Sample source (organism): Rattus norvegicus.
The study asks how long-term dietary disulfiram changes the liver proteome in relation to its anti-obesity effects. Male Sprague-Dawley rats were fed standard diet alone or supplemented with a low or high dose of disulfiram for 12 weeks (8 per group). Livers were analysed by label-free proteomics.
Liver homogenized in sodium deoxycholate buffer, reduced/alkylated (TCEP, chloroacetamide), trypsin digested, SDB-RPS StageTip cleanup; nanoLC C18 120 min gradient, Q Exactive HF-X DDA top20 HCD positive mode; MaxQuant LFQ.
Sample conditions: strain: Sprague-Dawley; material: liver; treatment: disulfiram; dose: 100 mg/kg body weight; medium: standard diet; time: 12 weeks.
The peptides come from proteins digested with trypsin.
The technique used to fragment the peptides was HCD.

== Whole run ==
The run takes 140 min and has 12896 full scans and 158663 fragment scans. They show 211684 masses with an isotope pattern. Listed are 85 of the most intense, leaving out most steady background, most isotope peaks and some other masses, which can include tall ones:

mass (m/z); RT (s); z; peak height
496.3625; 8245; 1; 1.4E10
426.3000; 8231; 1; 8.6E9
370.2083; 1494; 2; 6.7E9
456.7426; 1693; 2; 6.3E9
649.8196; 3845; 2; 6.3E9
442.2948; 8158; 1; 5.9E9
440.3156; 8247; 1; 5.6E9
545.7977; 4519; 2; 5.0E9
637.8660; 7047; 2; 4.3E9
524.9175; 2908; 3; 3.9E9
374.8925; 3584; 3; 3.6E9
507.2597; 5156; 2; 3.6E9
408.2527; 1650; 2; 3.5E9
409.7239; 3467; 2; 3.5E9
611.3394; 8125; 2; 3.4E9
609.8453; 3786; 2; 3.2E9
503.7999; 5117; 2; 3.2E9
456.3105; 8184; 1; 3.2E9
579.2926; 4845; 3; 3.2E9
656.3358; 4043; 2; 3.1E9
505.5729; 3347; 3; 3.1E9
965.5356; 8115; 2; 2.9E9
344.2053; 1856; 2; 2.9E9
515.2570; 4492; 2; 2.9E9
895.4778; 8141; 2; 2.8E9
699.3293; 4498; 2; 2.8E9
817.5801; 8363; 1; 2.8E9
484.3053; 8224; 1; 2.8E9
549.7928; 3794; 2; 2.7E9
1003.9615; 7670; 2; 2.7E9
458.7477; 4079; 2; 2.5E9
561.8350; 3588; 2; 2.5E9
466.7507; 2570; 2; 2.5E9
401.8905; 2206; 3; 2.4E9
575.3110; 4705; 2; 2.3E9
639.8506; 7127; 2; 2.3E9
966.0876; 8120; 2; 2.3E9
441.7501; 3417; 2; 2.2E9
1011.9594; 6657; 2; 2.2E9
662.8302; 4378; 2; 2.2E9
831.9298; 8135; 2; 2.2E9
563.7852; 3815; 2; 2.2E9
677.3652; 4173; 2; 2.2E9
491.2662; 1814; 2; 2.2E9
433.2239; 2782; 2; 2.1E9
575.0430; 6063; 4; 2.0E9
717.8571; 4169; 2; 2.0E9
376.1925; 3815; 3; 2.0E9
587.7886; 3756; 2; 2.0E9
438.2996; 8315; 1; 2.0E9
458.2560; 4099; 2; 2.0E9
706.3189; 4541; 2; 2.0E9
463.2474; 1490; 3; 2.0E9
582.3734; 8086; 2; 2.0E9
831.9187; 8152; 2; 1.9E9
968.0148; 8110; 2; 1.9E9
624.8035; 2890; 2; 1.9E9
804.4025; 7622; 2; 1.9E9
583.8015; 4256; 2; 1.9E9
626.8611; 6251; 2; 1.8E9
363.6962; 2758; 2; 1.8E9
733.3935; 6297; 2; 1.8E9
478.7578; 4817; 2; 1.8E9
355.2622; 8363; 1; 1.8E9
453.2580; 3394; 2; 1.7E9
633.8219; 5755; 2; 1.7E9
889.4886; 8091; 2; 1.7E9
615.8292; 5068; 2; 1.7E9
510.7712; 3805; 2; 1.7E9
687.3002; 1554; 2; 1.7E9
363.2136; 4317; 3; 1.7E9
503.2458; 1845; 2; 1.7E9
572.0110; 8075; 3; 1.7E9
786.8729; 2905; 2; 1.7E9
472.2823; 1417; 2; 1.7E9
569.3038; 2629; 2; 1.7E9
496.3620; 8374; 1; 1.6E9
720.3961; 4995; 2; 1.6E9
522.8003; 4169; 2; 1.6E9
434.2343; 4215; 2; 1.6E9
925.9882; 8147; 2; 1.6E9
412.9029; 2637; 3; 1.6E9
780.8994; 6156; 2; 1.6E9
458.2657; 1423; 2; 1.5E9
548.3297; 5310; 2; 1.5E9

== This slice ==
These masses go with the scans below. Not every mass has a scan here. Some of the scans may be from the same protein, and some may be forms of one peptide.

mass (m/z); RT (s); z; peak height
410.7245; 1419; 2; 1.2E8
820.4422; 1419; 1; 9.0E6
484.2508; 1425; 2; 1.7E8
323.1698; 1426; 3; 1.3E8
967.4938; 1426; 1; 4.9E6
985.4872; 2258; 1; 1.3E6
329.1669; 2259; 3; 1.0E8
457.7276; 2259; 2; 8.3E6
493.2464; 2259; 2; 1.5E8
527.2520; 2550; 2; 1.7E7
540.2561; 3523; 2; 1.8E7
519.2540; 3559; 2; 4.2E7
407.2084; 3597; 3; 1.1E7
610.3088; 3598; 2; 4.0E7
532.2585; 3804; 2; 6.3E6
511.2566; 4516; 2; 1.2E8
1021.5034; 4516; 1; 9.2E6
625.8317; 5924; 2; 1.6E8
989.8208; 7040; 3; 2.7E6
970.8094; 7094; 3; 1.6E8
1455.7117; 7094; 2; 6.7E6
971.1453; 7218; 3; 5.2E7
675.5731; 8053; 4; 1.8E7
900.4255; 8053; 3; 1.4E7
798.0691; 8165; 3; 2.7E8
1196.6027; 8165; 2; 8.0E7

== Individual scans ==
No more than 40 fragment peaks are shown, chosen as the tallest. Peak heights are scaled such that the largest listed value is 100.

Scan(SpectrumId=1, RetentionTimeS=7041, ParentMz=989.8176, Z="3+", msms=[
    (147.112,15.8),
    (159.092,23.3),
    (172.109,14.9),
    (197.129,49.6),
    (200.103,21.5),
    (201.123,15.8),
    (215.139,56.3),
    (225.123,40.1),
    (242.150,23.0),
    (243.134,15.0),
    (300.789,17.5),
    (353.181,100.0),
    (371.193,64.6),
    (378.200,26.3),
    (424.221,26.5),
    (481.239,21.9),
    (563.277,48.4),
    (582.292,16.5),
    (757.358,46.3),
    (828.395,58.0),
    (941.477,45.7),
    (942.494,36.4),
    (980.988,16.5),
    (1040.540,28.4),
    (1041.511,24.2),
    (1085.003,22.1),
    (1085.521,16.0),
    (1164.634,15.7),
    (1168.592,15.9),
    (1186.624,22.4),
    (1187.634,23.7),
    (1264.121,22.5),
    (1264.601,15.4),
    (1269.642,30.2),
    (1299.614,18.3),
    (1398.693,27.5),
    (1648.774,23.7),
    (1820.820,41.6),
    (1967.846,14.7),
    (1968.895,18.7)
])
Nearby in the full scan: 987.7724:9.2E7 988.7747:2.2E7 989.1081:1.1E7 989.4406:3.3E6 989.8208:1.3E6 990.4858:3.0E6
Marked peaks: y1 +K 147.112; y4 +GSS 378.200; y6 +GQ 563.277; y7 +H[Carbamidomethyl] 757.358; y8 +A 828.395; y9 +I 941.477; y10 +V 1040.540; y11 +Q 1168.592; y12 +T 1269.642; y13 +E 1398.693; y15 +SY 1648.774; y17 +GD 1820.820; b2 +EL 243.134; b3 +Q 371.193; b2-H2O 225.123; b3-H2O 353.181; b4-H2O 424.221; b5-H2O 481.239; b6-H2O 582.292; b12-H2O 1186.624; a2 215.139; int. QA-CO 172.109; int. QA 200.103; int. SL 201.123; int. LQ 242.150; b12-H2O M+1 1187.634
Candidate sequences:
1. ELQAGTSLSLFGDSYETQVIAH[Carbamidomethyl]GQGSSK - 75%
2. another sequence or form - 25%
Source protein: 3-hydroxyanthranilate 3,4-dioxygenase (Haao, P46953), if the peptide is right

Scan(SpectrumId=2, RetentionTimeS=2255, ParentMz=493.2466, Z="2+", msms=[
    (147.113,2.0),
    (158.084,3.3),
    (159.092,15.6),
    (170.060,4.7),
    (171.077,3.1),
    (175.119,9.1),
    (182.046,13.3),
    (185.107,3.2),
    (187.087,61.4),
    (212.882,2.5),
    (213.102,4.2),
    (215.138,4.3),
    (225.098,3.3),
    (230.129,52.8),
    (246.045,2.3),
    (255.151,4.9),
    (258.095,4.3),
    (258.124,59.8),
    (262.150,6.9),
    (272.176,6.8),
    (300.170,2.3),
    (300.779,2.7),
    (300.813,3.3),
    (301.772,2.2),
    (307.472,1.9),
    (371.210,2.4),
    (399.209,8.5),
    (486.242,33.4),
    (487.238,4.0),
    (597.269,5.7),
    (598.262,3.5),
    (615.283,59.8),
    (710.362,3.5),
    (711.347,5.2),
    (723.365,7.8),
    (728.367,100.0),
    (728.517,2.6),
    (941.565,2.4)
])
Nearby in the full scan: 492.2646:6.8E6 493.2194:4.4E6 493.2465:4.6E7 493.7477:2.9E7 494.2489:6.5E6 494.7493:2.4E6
Marked peaks: y1 +R 175.119; y2 +S 262.150; y3 +H 399.209; y4 +S 486.242; y5 +E 615.283; y6 +L 728.367; b2 +AW 258.124; b3 +L 371.210; y5-H2O 597.269; y5-NH3 598.262; y6-H2O 710.362; y6-NH3 711.347; a2 230.129; int. SH 225.098; int. WL-CO 272.176; int. WL 300.170; immonium W 159.092
Candidate sequences:
1. AWLESHSR - 99%
Source protein: 3-hydroxyanthranilate 3,4-dioxygenase (Haao, P46953)

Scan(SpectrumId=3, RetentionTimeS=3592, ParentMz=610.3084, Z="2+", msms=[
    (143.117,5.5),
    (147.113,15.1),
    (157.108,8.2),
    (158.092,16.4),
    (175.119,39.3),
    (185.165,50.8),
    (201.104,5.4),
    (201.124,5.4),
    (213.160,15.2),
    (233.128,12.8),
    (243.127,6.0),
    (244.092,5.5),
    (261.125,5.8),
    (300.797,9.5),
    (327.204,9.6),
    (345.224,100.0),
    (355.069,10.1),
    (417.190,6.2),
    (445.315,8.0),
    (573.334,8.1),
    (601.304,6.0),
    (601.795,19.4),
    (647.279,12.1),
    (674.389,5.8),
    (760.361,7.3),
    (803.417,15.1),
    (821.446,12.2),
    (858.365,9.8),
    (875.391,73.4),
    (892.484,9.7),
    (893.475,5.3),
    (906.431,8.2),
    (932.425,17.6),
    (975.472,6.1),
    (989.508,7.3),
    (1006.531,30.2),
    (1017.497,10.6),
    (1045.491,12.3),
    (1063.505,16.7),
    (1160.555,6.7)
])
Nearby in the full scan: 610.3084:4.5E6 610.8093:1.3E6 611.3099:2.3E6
Marked peaks: y1 +R 175.119; y3 +GL 345.224; y5 +LD 573.334; y7 +TE 803.417; y9 +ME 1063.505; b3 +RME 417.190; b5 +TE 647.279; b6 +L 760.361; b7 +D 875.391; b9 +GL 1045.491; y1-H2O 157.108; y1-NH3 158.092; b7-NH3 858.365; a9 1017.497; prec-H2O(2+) 601.304; prec-NH3(2+) 601.795
Candidate sequences:
1. RMETELDGLR - 99%
Source protein: 3-hydroxyanthranilate 3,4-dioxygenase (Haao, P46953)

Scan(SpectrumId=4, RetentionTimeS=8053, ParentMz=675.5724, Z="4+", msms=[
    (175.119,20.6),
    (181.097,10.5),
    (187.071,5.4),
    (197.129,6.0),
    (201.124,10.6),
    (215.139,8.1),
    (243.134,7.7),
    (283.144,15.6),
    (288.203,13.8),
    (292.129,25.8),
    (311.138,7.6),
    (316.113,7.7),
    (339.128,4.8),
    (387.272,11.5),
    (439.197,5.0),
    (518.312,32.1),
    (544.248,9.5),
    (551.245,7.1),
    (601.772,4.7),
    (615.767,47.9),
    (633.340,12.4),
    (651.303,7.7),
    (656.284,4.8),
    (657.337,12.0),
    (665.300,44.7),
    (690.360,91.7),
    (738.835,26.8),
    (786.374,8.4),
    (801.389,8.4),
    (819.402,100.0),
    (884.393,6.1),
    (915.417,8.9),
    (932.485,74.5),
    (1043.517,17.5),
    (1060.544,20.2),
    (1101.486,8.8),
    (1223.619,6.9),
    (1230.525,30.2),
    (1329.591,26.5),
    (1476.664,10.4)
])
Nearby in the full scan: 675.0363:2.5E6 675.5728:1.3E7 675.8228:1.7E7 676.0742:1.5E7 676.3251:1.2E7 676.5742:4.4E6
Marked peaks: y1 +R 175.119; y2 +L 288.203; y3 +V 387.272; y4 +M 518.312; y5 +D 633.340; y6 +G 690.360; y7 +E 819.402; y8 +L 932.485; y9 +Q 1060.544; y10 +Y 1223.619; b4 544.248; b5 +I 657.337; b6 +E 786.374; b7 +E 915.417; b9 +GE 1101.486; b9(2+) 551.245; b10 +E 1230.525; b10(2+) 615.767; b11 +V 1329.591; b11(2+) 665.300; b12 +F 1476.664; b12(2+) 738.835; b14(2+) +YQ 884.393; y7-H2O 801.389; y9-NH3 1043.517; int. EG 187.071; int. IE-CO 215.139; int. IE 243.134; int. FY-CO 283.144; int. YQ 292.129; int. FY 311.138; int. EEG 316.113; int. FYQ 439.197
Candidate sequences:
1. KDYHIEEGEEVFYQLEGDMVLR - 99%
Source protein: 3-hydroxyanthranilate 3,4-dioxygenase (Haao, P46953)

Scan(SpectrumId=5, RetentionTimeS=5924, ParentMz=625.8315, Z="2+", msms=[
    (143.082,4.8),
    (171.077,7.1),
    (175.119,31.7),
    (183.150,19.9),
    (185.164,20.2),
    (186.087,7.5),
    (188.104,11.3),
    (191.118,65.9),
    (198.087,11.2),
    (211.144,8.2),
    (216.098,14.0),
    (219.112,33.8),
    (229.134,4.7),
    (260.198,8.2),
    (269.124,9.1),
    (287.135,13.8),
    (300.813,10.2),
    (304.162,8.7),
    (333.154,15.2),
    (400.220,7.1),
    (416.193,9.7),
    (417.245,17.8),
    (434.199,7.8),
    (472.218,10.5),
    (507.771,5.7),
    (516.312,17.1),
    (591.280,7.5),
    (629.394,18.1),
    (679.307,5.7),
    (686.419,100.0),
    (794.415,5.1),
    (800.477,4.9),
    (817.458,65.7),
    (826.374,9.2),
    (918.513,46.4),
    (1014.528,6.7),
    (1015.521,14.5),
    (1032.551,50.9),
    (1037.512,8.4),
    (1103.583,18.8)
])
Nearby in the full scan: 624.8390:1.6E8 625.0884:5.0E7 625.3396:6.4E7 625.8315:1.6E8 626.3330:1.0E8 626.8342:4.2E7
Marked peaks: y1 +R 175.119; y2 +E 304.162; y3 +I 417.245; y4 +V 516.312; y5 +L 629.394; y6 +G 686.419; y7 +M 817.458; y8 +T 918.513; y9 +N 1032.551; y10 +A 1103.583; b2 +FA 219.112; b3 +N 333.154; b4 +T 434.199; y2-NH3 287.135; y3-NH3 400.220; y9-H2O 1014.528; y9-NH3 1015.521; y9-H2O(2+) 507.771; b4-H2O 416.193; a2 191.118; int. AN 186.087; int. NT-CO 188.104; int. NT-H2O 198.087; int. NT 216.098
Candidate sequences:
1. FANTMGLVIER - 99%
Source protein: 3-hydroxyanthranilate 3,4-dioxygenase (Haao, P46953)

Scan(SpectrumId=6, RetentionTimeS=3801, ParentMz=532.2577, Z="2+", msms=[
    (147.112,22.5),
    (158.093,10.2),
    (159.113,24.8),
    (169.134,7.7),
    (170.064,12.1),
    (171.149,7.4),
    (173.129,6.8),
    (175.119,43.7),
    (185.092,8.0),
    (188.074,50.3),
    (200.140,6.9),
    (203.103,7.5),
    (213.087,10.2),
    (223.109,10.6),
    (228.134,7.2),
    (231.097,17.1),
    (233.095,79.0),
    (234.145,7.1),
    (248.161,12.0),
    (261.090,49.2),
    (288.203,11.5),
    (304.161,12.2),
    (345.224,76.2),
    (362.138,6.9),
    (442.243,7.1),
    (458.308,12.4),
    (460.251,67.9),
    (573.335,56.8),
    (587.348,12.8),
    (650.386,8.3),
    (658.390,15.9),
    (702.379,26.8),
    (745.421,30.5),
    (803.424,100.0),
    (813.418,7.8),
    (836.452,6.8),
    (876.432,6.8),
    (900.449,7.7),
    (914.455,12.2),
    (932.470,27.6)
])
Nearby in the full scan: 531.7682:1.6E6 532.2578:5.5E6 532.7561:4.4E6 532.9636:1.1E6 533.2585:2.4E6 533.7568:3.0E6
Relative to scan 3, the neutral mass is about 156.10 Da lighter. Shared peaks include that scan's y1, y3, y5 and y7. Moved by the same mass: that scan's b3 to 261.090 (b2 here).
Marked peaks: y1 +R 175.119; y2 +L 288.203; y3 +G 345.224; y4 +D 460.251; y5 +L 573.335; y6 +E 702.379; y7 +T 803.424; y8 +E 932.470; b2 +ME 261.090; b3 +T 362.138; y1-NH3 158.093; y4-H2O 442.243; y8-H2O 914.455; a2 233.095; int. ET-CO 203.103; int. ET-H2O 213.087; int. ET 231.097
Candidate sequences:
1. METELDGLR - 99%
Source protein: 3-hydroxyanthranilate 3,4-dioxygenase (Haao, P46953)

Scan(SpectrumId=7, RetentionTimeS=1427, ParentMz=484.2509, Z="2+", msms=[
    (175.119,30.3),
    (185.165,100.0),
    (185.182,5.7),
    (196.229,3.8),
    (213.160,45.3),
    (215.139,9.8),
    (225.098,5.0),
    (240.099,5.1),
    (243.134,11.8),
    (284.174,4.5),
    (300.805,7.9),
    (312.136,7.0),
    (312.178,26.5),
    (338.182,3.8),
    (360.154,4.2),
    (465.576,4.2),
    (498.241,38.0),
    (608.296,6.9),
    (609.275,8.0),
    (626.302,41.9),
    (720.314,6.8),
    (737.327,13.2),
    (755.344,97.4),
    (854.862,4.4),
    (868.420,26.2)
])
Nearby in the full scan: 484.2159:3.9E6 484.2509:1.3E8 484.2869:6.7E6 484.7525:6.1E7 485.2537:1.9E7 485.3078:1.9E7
Marked peaks: y1 +R 175.119; y2 +H 312.178; y4 +GE 498.241; y5 +Q 626.302; y6 +E 755.344; y7 +L 868.420; b2 +VL 213.160; y5-H2O 608.296; y5-NH3 609.275; y6-H2O 737.327; a2 185.165; int. LE-CO 215.139; int. LE 243.134
Candidate sequences:
1. VLEQGEHR - 99%
Source protein: 3-hydroxyanthranilate 3,4-dioxygenase (Haao, P46953)

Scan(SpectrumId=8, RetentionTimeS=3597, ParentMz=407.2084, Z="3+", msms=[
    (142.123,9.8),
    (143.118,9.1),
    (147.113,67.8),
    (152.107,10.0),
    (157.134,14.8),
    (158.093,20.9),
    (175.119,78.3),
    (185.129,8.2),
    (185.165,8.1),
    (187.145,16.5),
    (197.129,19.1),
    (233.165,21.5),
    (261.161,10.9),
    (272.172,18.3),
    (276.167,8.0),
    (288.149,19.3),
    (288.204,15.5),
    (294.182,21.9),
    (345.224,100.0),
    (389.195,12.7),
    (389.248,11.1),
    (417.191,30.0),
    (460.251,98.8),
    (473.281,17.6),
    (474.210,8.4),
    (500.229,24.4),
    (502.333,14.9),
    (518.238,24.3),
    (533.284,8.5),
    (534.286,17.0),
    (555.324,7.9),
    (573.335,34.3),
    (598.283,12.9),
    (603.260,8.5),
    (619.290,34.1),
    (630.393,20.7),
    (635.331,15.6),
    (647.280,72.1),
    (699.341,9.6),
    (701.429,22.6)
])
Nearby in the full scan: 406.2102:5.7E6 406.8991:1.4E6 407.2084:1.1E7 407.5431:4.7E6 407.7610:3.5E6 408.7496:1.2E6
The same neutral mass as scan 3, in a different charge state and at about the same time. The peaks in common include that scan's b3, b5, y1, y3 and y5.
Marked peaks: y1 +R 175.119; y2 +L 288.204; y3 +G 345.224; y4 +D 460.251; y5 +L 573.335; b2 +RM 288.149; b3 +E 417.191; b4 +T 518.238; b5 +E 647.280; y1-NH3 158.093; y5-H2O 555.324; b4-H2O 500.229; a3 389.195; a5 619.290
Candidate sequences:
1. RMETELDGLR - 99%
Source protein: 3-hydroxyanthranilate 3,4-dioxygenase (Haao, P46953)

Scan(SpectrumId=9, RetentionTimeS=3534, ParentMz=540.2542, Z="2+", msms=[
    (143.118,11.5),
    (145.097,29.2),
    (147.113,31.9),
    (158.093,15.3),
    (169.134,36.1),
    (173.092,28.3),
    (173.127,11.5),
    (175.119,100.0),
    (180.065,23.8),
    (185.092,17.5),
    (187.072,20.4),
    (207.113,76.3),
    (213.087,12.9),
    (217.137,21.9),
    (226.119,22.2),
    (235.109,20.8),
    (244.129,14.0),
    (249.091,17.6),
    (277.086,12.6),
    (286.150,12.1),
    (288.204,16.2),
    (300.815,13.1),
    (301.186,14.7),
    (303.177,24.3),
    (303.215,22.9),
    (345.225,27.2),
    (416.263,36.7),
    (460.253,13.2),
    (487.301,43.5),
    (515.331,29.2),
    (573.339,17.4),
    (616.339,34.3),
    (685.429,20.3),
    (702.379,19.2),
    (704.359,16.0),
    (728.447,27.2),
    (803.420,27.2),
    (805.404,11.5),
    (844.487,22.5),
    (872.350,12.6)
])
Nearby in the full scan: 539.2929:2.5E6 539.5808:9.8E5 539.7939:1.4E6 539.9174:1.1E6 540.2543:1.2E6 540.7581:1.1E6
Against scan 6, this peptide measures about 15.99 Da heavier. Recurring here: scan 6's y1, y2, y3, y4, y5, y6 and y7. Shifted by that mass: scan 6's b2 to 277.086.
Marked peaks: y1 +R 175.119; y2 +L 288.204; y3 +G 345.225; y4 +D 460.253; y5 +L 573.339; y6 +E 702.379; y7 +T 803.420; b2 +M[Oxidation]E 277.086; y1-NH3 158.093; b2-CH4SO 213.087; a2 249.091
Candidate sequences:
1. M[Oxidation]ETELDGLR - 99%
Source protein: 3-hydroxyanthranilate 3,4-dioxygenase (Haao, P46953)

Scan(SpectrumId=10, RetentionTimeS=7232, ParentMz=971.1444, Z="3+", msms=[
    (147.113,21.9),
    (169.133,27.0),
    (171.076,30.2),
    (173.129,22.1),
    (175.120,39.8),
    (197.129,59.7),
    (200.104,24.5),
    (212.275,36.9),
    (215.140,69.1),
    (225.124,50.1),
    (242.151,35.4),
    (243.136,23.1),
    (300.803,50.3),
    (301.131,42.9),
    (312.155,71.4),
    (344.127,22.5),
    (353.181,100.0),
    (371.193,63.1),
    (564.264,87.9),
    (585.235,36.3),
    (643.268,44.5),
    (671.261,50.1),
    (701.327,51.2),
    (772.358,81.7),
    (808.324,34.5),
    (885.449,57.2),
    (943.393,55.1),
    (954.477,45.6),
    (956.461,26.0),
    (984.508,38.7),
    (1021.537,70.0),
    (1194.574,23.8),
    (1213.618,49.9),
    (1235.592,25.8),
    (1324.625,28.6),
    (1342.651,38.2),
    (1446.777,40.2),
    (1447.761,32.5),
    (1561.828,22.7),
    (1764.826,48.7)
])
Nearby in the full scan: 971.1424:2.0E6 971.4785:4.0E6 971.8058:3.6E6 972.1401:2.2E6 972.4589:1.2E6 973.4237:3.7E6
Marked peaks: y1 +K 147.113; y6 564.264; y7 +H 701.327; y8 +A 772.358; y9 +I 885.449; y10 +V 984.508; y12 +TQ 1213.618; y13 +E 1342.651; y17 1764.826; y24(2+) 1235.592; b2 +EL 243.136; b3 +Q 371.193; y13-H2O 1324.625; b2-H2O 225.124; b3-H2O 353.181; b23-NH3(2+) 1194.574; a2 215.140; int. QA 200.104; int. LQ 242.151
Candidate sequences:
1. ELQAGTSLSLFGDSYETQVIAHGQ[Deamidated]GSSK - 80%
2. another sequence or form - 20%
Source protein: 3-hydroxyanthranilate 3,4-dioxygenase (Haao, P46953), if the peptide is right

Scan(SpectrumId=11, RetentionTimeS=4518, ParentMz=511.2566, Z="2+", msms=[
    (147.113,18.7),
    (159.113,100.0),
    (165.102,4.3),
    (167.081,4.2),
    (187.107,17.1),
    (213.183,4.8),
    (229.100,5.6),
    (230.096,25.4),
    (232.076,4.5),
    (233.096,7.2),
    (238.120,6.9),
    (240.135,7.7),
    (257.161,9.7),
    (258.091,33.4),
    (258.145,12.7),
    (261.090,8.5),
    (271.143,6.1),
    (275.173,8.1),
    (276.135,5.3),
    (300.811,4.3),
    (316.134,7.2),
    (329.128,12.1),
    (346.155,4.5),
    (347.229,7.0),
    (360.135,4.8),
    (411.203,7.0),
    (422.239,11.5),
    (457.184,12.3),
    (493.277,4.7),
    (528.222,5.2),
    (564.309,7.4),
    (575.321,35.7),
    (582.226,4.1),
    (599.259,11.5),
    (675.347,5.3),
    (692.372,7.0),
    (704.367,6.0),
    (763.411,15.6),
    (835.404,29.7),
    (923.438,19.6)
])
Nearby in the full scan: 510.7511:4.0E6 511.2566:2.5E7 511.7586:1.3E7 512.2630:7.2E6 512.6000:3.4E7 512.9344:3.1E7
Marked peaks: y1 +K 147.113; y3 +SL 347.229; y5 +PM 575.321; y6 +E 704.367; y7 +M 835.404; b2 +SV 187.107; a2 159.113; int. PM 229.100; int. ME-CO 233.096; int. ME 261.090; int. PMS 316.134
Candidate sequences:
1. SVMEPMSLK - 99%
Source protein: 3-hydroxyanthranilate 3,4-dioxygenase (Haao, P46953)

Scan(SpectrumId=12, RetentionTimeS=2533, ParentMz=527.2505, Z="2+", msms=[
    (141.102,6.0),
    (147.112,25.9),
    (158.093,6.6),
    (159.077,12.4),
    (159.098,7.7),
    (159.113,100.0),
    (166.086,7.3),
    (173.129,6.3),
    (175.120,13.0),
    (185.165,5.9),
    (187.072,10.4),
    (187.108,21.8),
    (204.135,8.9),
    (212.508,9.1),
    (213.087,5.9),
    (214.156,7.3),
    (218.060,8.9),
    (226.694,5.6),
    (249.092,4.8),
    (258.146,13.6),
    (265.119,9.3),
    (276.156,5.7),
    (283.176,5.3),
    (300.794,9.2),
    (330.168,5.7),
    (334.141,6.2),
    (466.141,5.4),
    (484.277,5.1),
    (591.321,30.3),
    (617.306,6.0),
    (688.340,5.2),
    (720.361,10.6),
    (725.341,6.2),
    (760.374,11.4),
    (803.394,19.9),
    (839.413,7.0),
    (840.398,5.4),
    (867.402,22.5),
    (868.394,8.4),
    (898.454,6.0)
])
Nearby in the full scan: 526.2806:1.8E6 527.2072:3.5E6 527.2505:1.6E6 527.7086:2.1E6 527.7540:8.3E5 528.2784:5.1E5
Against scan 11, this peptide measures about 31.99 Da heavier. Shared peaks include that scan's b2 and y1. Moved by the same mass: scan 11's y7 to 867.402.
Marked peaks: y1 +K 147.112; y5 591.321; y6 +E 720.361; y7 +M[Oxidation] 867.402; b2 +SV 187.108; b3 +M[Oxidation] 334.141; y7-CH4SO 803.394; a2 159.113
Candidate sequences:
1. SVM[Oxidation]EPM[Oxidation]SLK - 95%
Source protein: 3-hydroxyanthranilate 3,4-dioxygenase (Haao, P46953)

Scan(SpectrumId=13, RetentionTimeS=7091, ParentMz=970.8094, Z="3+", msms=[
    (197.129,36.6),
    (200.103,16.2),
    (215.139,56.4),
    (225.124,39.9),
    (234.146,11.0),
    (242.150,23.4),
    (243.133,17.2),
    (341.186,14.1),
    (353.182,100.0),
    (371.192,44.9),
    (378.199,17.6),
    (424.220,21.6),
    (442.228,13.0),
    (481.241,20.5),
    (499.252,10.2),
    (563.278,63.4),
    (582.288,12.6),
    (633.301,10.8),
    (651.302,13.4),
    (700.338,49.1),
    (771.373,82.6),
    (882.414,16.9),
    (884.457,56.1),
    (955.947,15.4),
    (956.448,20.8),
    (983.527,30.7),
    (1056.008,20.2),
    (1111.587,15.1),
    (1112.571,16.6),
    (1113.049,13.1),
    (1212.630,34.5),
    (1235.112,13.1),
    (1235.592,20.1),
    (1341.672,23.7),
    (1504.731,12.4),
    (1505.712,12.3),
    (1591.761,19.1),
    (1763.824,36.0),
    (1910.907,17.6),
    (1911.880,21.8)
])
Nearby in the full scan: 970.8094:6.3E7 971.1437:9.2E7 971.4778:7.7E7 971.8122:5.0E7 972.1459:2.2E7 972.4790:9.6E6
Marked peaks: y2 +SK 234.146; y4 +GS 378.199; y6 +GQ 563.278; y7 +H 700.338; y8 +A 771.373; y9 +I 884.457; y10 +V 983.527; y11 +Q 1111.587; y12 +T 1212.630; y13 +E 1341.672; y14 +Y 1504.731; y15 +S 1591.761; y17 +GD 1763.824; y17(2+) 882.414; y18 +F 1910.907; y18(2+) 955.947; y20(2+) +SL 1056.008; y24(2+) 1235.112; b2 +EL 243.133; b3 +Q 371.192; b4 +A 442.228; b5 +G 499.252; b2-H2O 225.124; b3-H2O 353.182; b4-H2O 424.220; b5-H2O 481.241; b6-H2O 582.288; a2 215.139; int. QA 200.103; int. LQ 242.150; y18(2+) M+1 956.448
Candidate sequences:
1. ELQAGTSLSLFGDSYETQVIAHGQGSSK - 99%
Source protein: 3-hydroxyanthranilate 3,4-dioxygenase (Haao, P46953)

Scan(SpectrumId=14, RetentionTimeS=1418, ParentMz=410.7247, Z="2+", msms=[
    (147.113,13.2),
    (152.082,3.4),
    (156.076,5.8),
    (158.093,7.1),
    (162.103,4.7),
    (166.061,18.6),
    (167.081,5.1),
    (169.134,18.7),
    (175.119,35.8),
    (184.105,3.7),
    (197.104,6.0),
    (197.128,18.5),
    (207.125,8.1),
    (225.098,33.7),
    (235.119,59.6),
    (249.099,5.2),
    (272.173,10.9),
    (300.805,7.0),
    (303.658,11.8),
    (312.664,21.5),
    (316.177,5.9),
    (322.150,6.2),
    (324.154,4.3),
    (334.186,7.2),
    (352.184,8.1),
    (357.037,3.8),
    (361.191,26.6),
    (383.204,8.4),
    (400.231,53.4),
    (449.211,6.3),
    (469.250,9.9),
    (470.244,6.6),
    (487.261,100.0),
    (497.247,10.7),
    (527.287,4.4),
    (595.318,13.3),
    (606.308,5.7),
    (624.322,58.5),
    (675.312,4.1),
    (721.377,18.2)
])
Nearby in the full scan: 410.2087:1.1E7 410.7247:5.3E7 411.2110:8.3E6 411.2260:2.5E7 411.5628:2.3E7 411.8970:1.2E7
Marked peaks: y1 +R 175.119; y3 +PQ 400.231; y4 +S 487.261; y5 +H 624.322; y5(2+) 312.664; y6 +P 721.377; y6(2+) 361.191; b2 +VP 197.128; b3 +H 334.186; y1-NH3 158.093; y3-NH3 383.204; y4-H2O 469.250; y5-H2O 606.308; y5-H2O(2+) 303.658; y6-H2O(2+) 352.184; b3-H2O 316.177; a2 169.134; int. HS-CO 197.104; int. PH-CO 207.125; int. HS 225.098; int. PH 235.119; int. PHS 322.150
Candidate sequences:
1. VPHSPQR - 99%
Source protein: 3-hydroxyanthranilate 3,4-dioxygenase (Haao, P46953)

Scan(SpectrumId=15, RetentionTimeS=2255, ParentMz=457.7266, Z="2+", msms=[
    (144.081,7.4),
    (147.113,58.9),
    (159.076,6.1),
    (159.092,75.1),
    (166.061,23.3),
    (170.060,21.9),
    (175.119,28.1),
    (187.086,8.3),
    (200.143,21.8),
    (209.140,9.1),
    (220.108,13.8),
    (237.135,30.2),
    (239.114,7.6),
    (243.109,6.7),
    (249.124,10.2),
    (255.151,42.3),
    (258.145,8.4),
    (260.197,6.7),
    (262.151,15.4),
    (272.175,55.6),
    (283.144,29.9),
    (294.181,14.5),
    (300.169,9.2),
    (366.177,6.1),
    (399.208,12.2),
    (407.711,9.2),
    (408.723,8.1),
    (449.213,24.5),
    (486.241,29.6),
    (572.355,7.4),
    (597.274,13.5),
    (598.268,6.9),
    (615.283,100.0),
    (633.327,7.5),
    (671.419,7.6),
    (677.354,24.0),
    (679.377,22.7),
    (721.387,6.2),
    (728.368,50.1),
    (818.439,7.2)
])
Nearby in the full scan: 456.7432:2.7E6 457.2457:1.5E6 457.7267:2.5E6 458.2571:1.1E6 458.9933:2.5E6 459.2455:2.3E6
Relative to scan 2, this peptide measures about 71.04 Da lighter. The two peak together, so the shorter may have broken off the longer in the ion source. Recurring here: scan 2's y1, y2, y3, y4, y5 and y6. Shifted by that mass: that scan's b3 to 300.169 (b2 here).
Marked peaks: y1 +R 175.119; y2 +S 262.151; y3 +H 399.208; y4 +S 486.241; y5 +E 615.283; y6 +L 728.368; b2 +WL 300.169; y5-H2O 597.274; a2 272.175; prec-NH3(2+) 449.213; immonium W 159.092
Candidate sequences:
1. WLESHSR - 99%
Source protein: 3-hydroxyanthranilate 3,4-dioxygenase (Haao, P46953)

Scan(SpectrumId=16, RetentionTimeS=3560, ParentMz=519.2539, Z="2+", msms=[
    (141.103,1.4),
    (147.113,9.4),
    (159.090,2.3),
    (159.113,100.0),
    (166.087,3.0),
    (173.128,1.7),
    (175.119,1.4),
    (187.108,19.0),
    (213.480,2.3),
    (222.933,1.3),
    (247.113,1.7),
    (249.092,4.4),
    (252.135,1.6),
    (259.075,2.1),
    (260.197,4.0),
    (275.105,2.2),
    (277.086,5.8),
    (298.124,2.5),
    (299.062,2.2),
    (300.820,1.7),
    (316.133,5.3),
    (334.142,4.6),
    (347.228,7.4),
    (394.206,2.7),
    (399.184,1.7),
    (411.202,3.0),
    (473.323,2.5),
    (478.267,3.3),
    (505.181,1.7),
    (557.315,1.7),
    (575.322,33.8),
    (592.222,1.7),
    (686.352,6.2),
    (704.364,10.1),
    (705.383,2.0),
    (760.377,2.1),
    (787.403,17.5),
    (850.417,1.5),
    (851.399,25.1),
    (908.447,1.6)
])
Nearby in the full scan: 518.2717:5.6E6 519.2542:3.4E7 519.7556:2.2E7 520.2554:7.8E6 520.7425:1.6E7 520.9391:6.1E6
Relative to scan 12, the neutral mass is about 15.99 Da lighter. The peaks in common include that scan's b2, b3 and y1. Moved by the same mass: that scan's y5 to 575.322, y6 to 704.364, y7 to 851.399.
Marked peaks: y1 +K 147.113; y2 +L 260.197; y3 +S 347.228; y4 +M 478.267; y5 +P 575.322; y6 +E 704.364; y7 +M[Oxidation] 851.399; b2 +SV 187.108; b3 +M[Oxidation] 334.142; y5-H2O 557.315; y6-H2O 686.352; y7-CH4SO 787.403; b3-H2O 316.133; b4-CH4SO 399.184; a2 159.113; int. M[Oxidation]E-CO 249.092; int. M[Oxidation]E-H2O 259.075; int. M[Oxidation]E 277.086; int. M[Oxidation]EPM 505.181
Candidate sequences:
1. SVM[Oxidation]EPMSLK - 99%
Source protein: 3-hydroxyanthranilate 3,4-dioxygenase (Haao, P46953)

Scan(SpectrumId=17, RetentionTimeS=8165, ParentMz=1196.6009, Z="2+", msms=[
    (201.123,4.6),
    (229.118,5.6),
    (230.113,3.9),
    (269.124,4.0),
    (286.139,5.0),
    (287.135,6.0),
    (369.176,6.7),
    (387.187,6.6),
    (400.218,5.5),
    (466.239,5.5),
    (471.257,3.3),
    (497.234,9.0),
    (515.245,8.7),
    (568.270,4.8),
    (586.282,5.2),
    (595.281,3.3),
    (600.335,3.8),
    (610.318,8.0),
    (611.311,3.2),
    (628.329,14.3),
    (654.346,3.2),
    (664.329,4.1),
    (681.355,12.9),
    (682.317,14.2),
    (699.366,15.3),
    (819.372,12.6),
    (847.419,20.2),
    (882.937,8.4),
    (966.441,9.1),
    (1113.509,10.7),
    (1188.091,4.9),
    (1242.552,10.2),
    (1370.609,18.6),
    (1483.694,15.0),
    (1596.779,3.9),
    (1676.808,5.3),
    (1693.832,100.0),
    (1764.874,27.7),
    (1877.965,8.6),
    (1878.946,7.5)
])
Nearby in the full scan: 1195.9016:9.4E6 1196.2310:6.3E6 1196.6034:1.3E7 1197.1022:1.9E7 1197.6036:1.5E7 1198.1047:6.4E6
Marked peaks: y3 +QYR 466.239; y4 +E 595.281; y5 +S 682.317; y6 +H 819.372; y7 +F 966.441; y8 +F 1113.509; y9 +E 1242.552; y10 +Q 1370.609; y11 +I 1483.694; y12 +I 1596.779; y13 +P 1693.832; y13(2+) 847.419; y14 +A 1764.874; y14(2+) 882.937; y15 +L 1877.965; b2 +DL 229.118; b3 +G 286.139; b4 +T 387.187; b5 +Q 515.245; b6 +L 628.329; b7 +A 699.366; y13-NH3 1676.808; b4-H2O 369.176; b5-H2O 497.234; b6-H2O 610.318; b7-H2O 681.355; a2 201.123; a6 600.335; prec-NH3(2+) 1188.091; int. TQ 230.113; int. GTQ-H2O 269.124; int. GTQ 287.135; int. LGTQ 400.218
Candidate sequences:
1. DLGTQLAPIIQEFFHSEQYR - 99%
Source protein: 3-hydroxyanthranilate 3,4-dioxygenase (Haao, P46953)

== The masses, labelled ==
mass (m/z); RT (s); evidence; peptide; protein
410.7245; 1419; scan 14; VPHSPQR; Haao
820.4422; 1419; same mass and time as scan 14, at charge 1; VPHSPQR; Haao
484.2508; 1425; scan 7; VLEQGEHR; Haao
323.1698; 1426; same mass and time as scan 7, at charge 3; VLEQGEHR; Haao
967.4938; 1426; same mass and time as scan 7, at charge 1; VLEQGEHR; Haao
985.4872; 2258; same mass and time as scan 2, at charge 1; AWLESHSR; Haao
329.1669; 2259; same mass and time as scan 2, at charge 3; AWLESHSR; Haao
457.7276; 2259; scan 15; WLESHSR; Haao
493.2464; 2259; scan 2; AWLESHSR; Haao
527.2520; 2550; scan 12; SVM[Oxidation]EPM[Oxidation]SLK; Haao
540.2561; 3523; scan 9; M[Oxidation]ETELDGLR; Haao
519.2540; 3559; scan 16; SVM[Oxidation]EPMSLK; Haao
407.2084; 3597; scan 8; RMETELDGLR; Haao
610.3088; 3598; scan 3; RMETELDGLR; Haao
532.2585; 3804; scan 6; METELDGLR; Haao
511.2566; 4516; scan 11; SVMEPMSLK; Haao
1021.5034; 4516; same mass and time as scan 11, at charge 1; SVMEPMSLK; Haao
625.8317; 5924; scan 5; FANTMGLVIER; Haao
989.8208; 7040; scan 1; ELQAGTSLSLFGDSYETQVIAH[Carbamidomethyl]GQGSSK (uncertain); Haao, if the peptide is right
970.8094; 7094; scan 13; ELQAGTSLSLFGDSYETQVIAHGQGSSK; Haao
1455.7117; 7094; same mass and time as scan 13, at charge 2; ELQAGTSLSLFGDSYETQVIAHGQGSSK; Haao
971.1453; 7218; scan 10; ELQAGTSLSLFGDSYETQVIAHGQ[Deamidated]GSSK (uncertain); Haao, if the peptide is right
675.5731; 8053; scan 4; KDYHIEEGEEVFYQLEGDMVLR; Haao
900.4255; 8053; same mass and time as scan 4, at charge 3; KDYHIEEGEEVFYQLEGDMVLR; Haao
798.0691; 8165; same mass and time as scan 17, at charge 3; DLGTQLAPIIQEFFHSEQYR; Haao
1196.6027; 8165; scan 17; DLGTQLAPIIQEFFHSEQYR; Haao

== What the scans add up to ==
- Scans 2, 3, 4, 5, 6, 7, 8, 9, 11, 12, 13, 14, 15, 16 and 17: 11 peptides of 3-hydroxyanthranilate 3,4-dioxygenase (Haao, P46953). These scans cover residues 44-73, 89-106, 108-117, 136-155 and 176-220 of its 286 residues. Scans 1 and 10 may belong here too.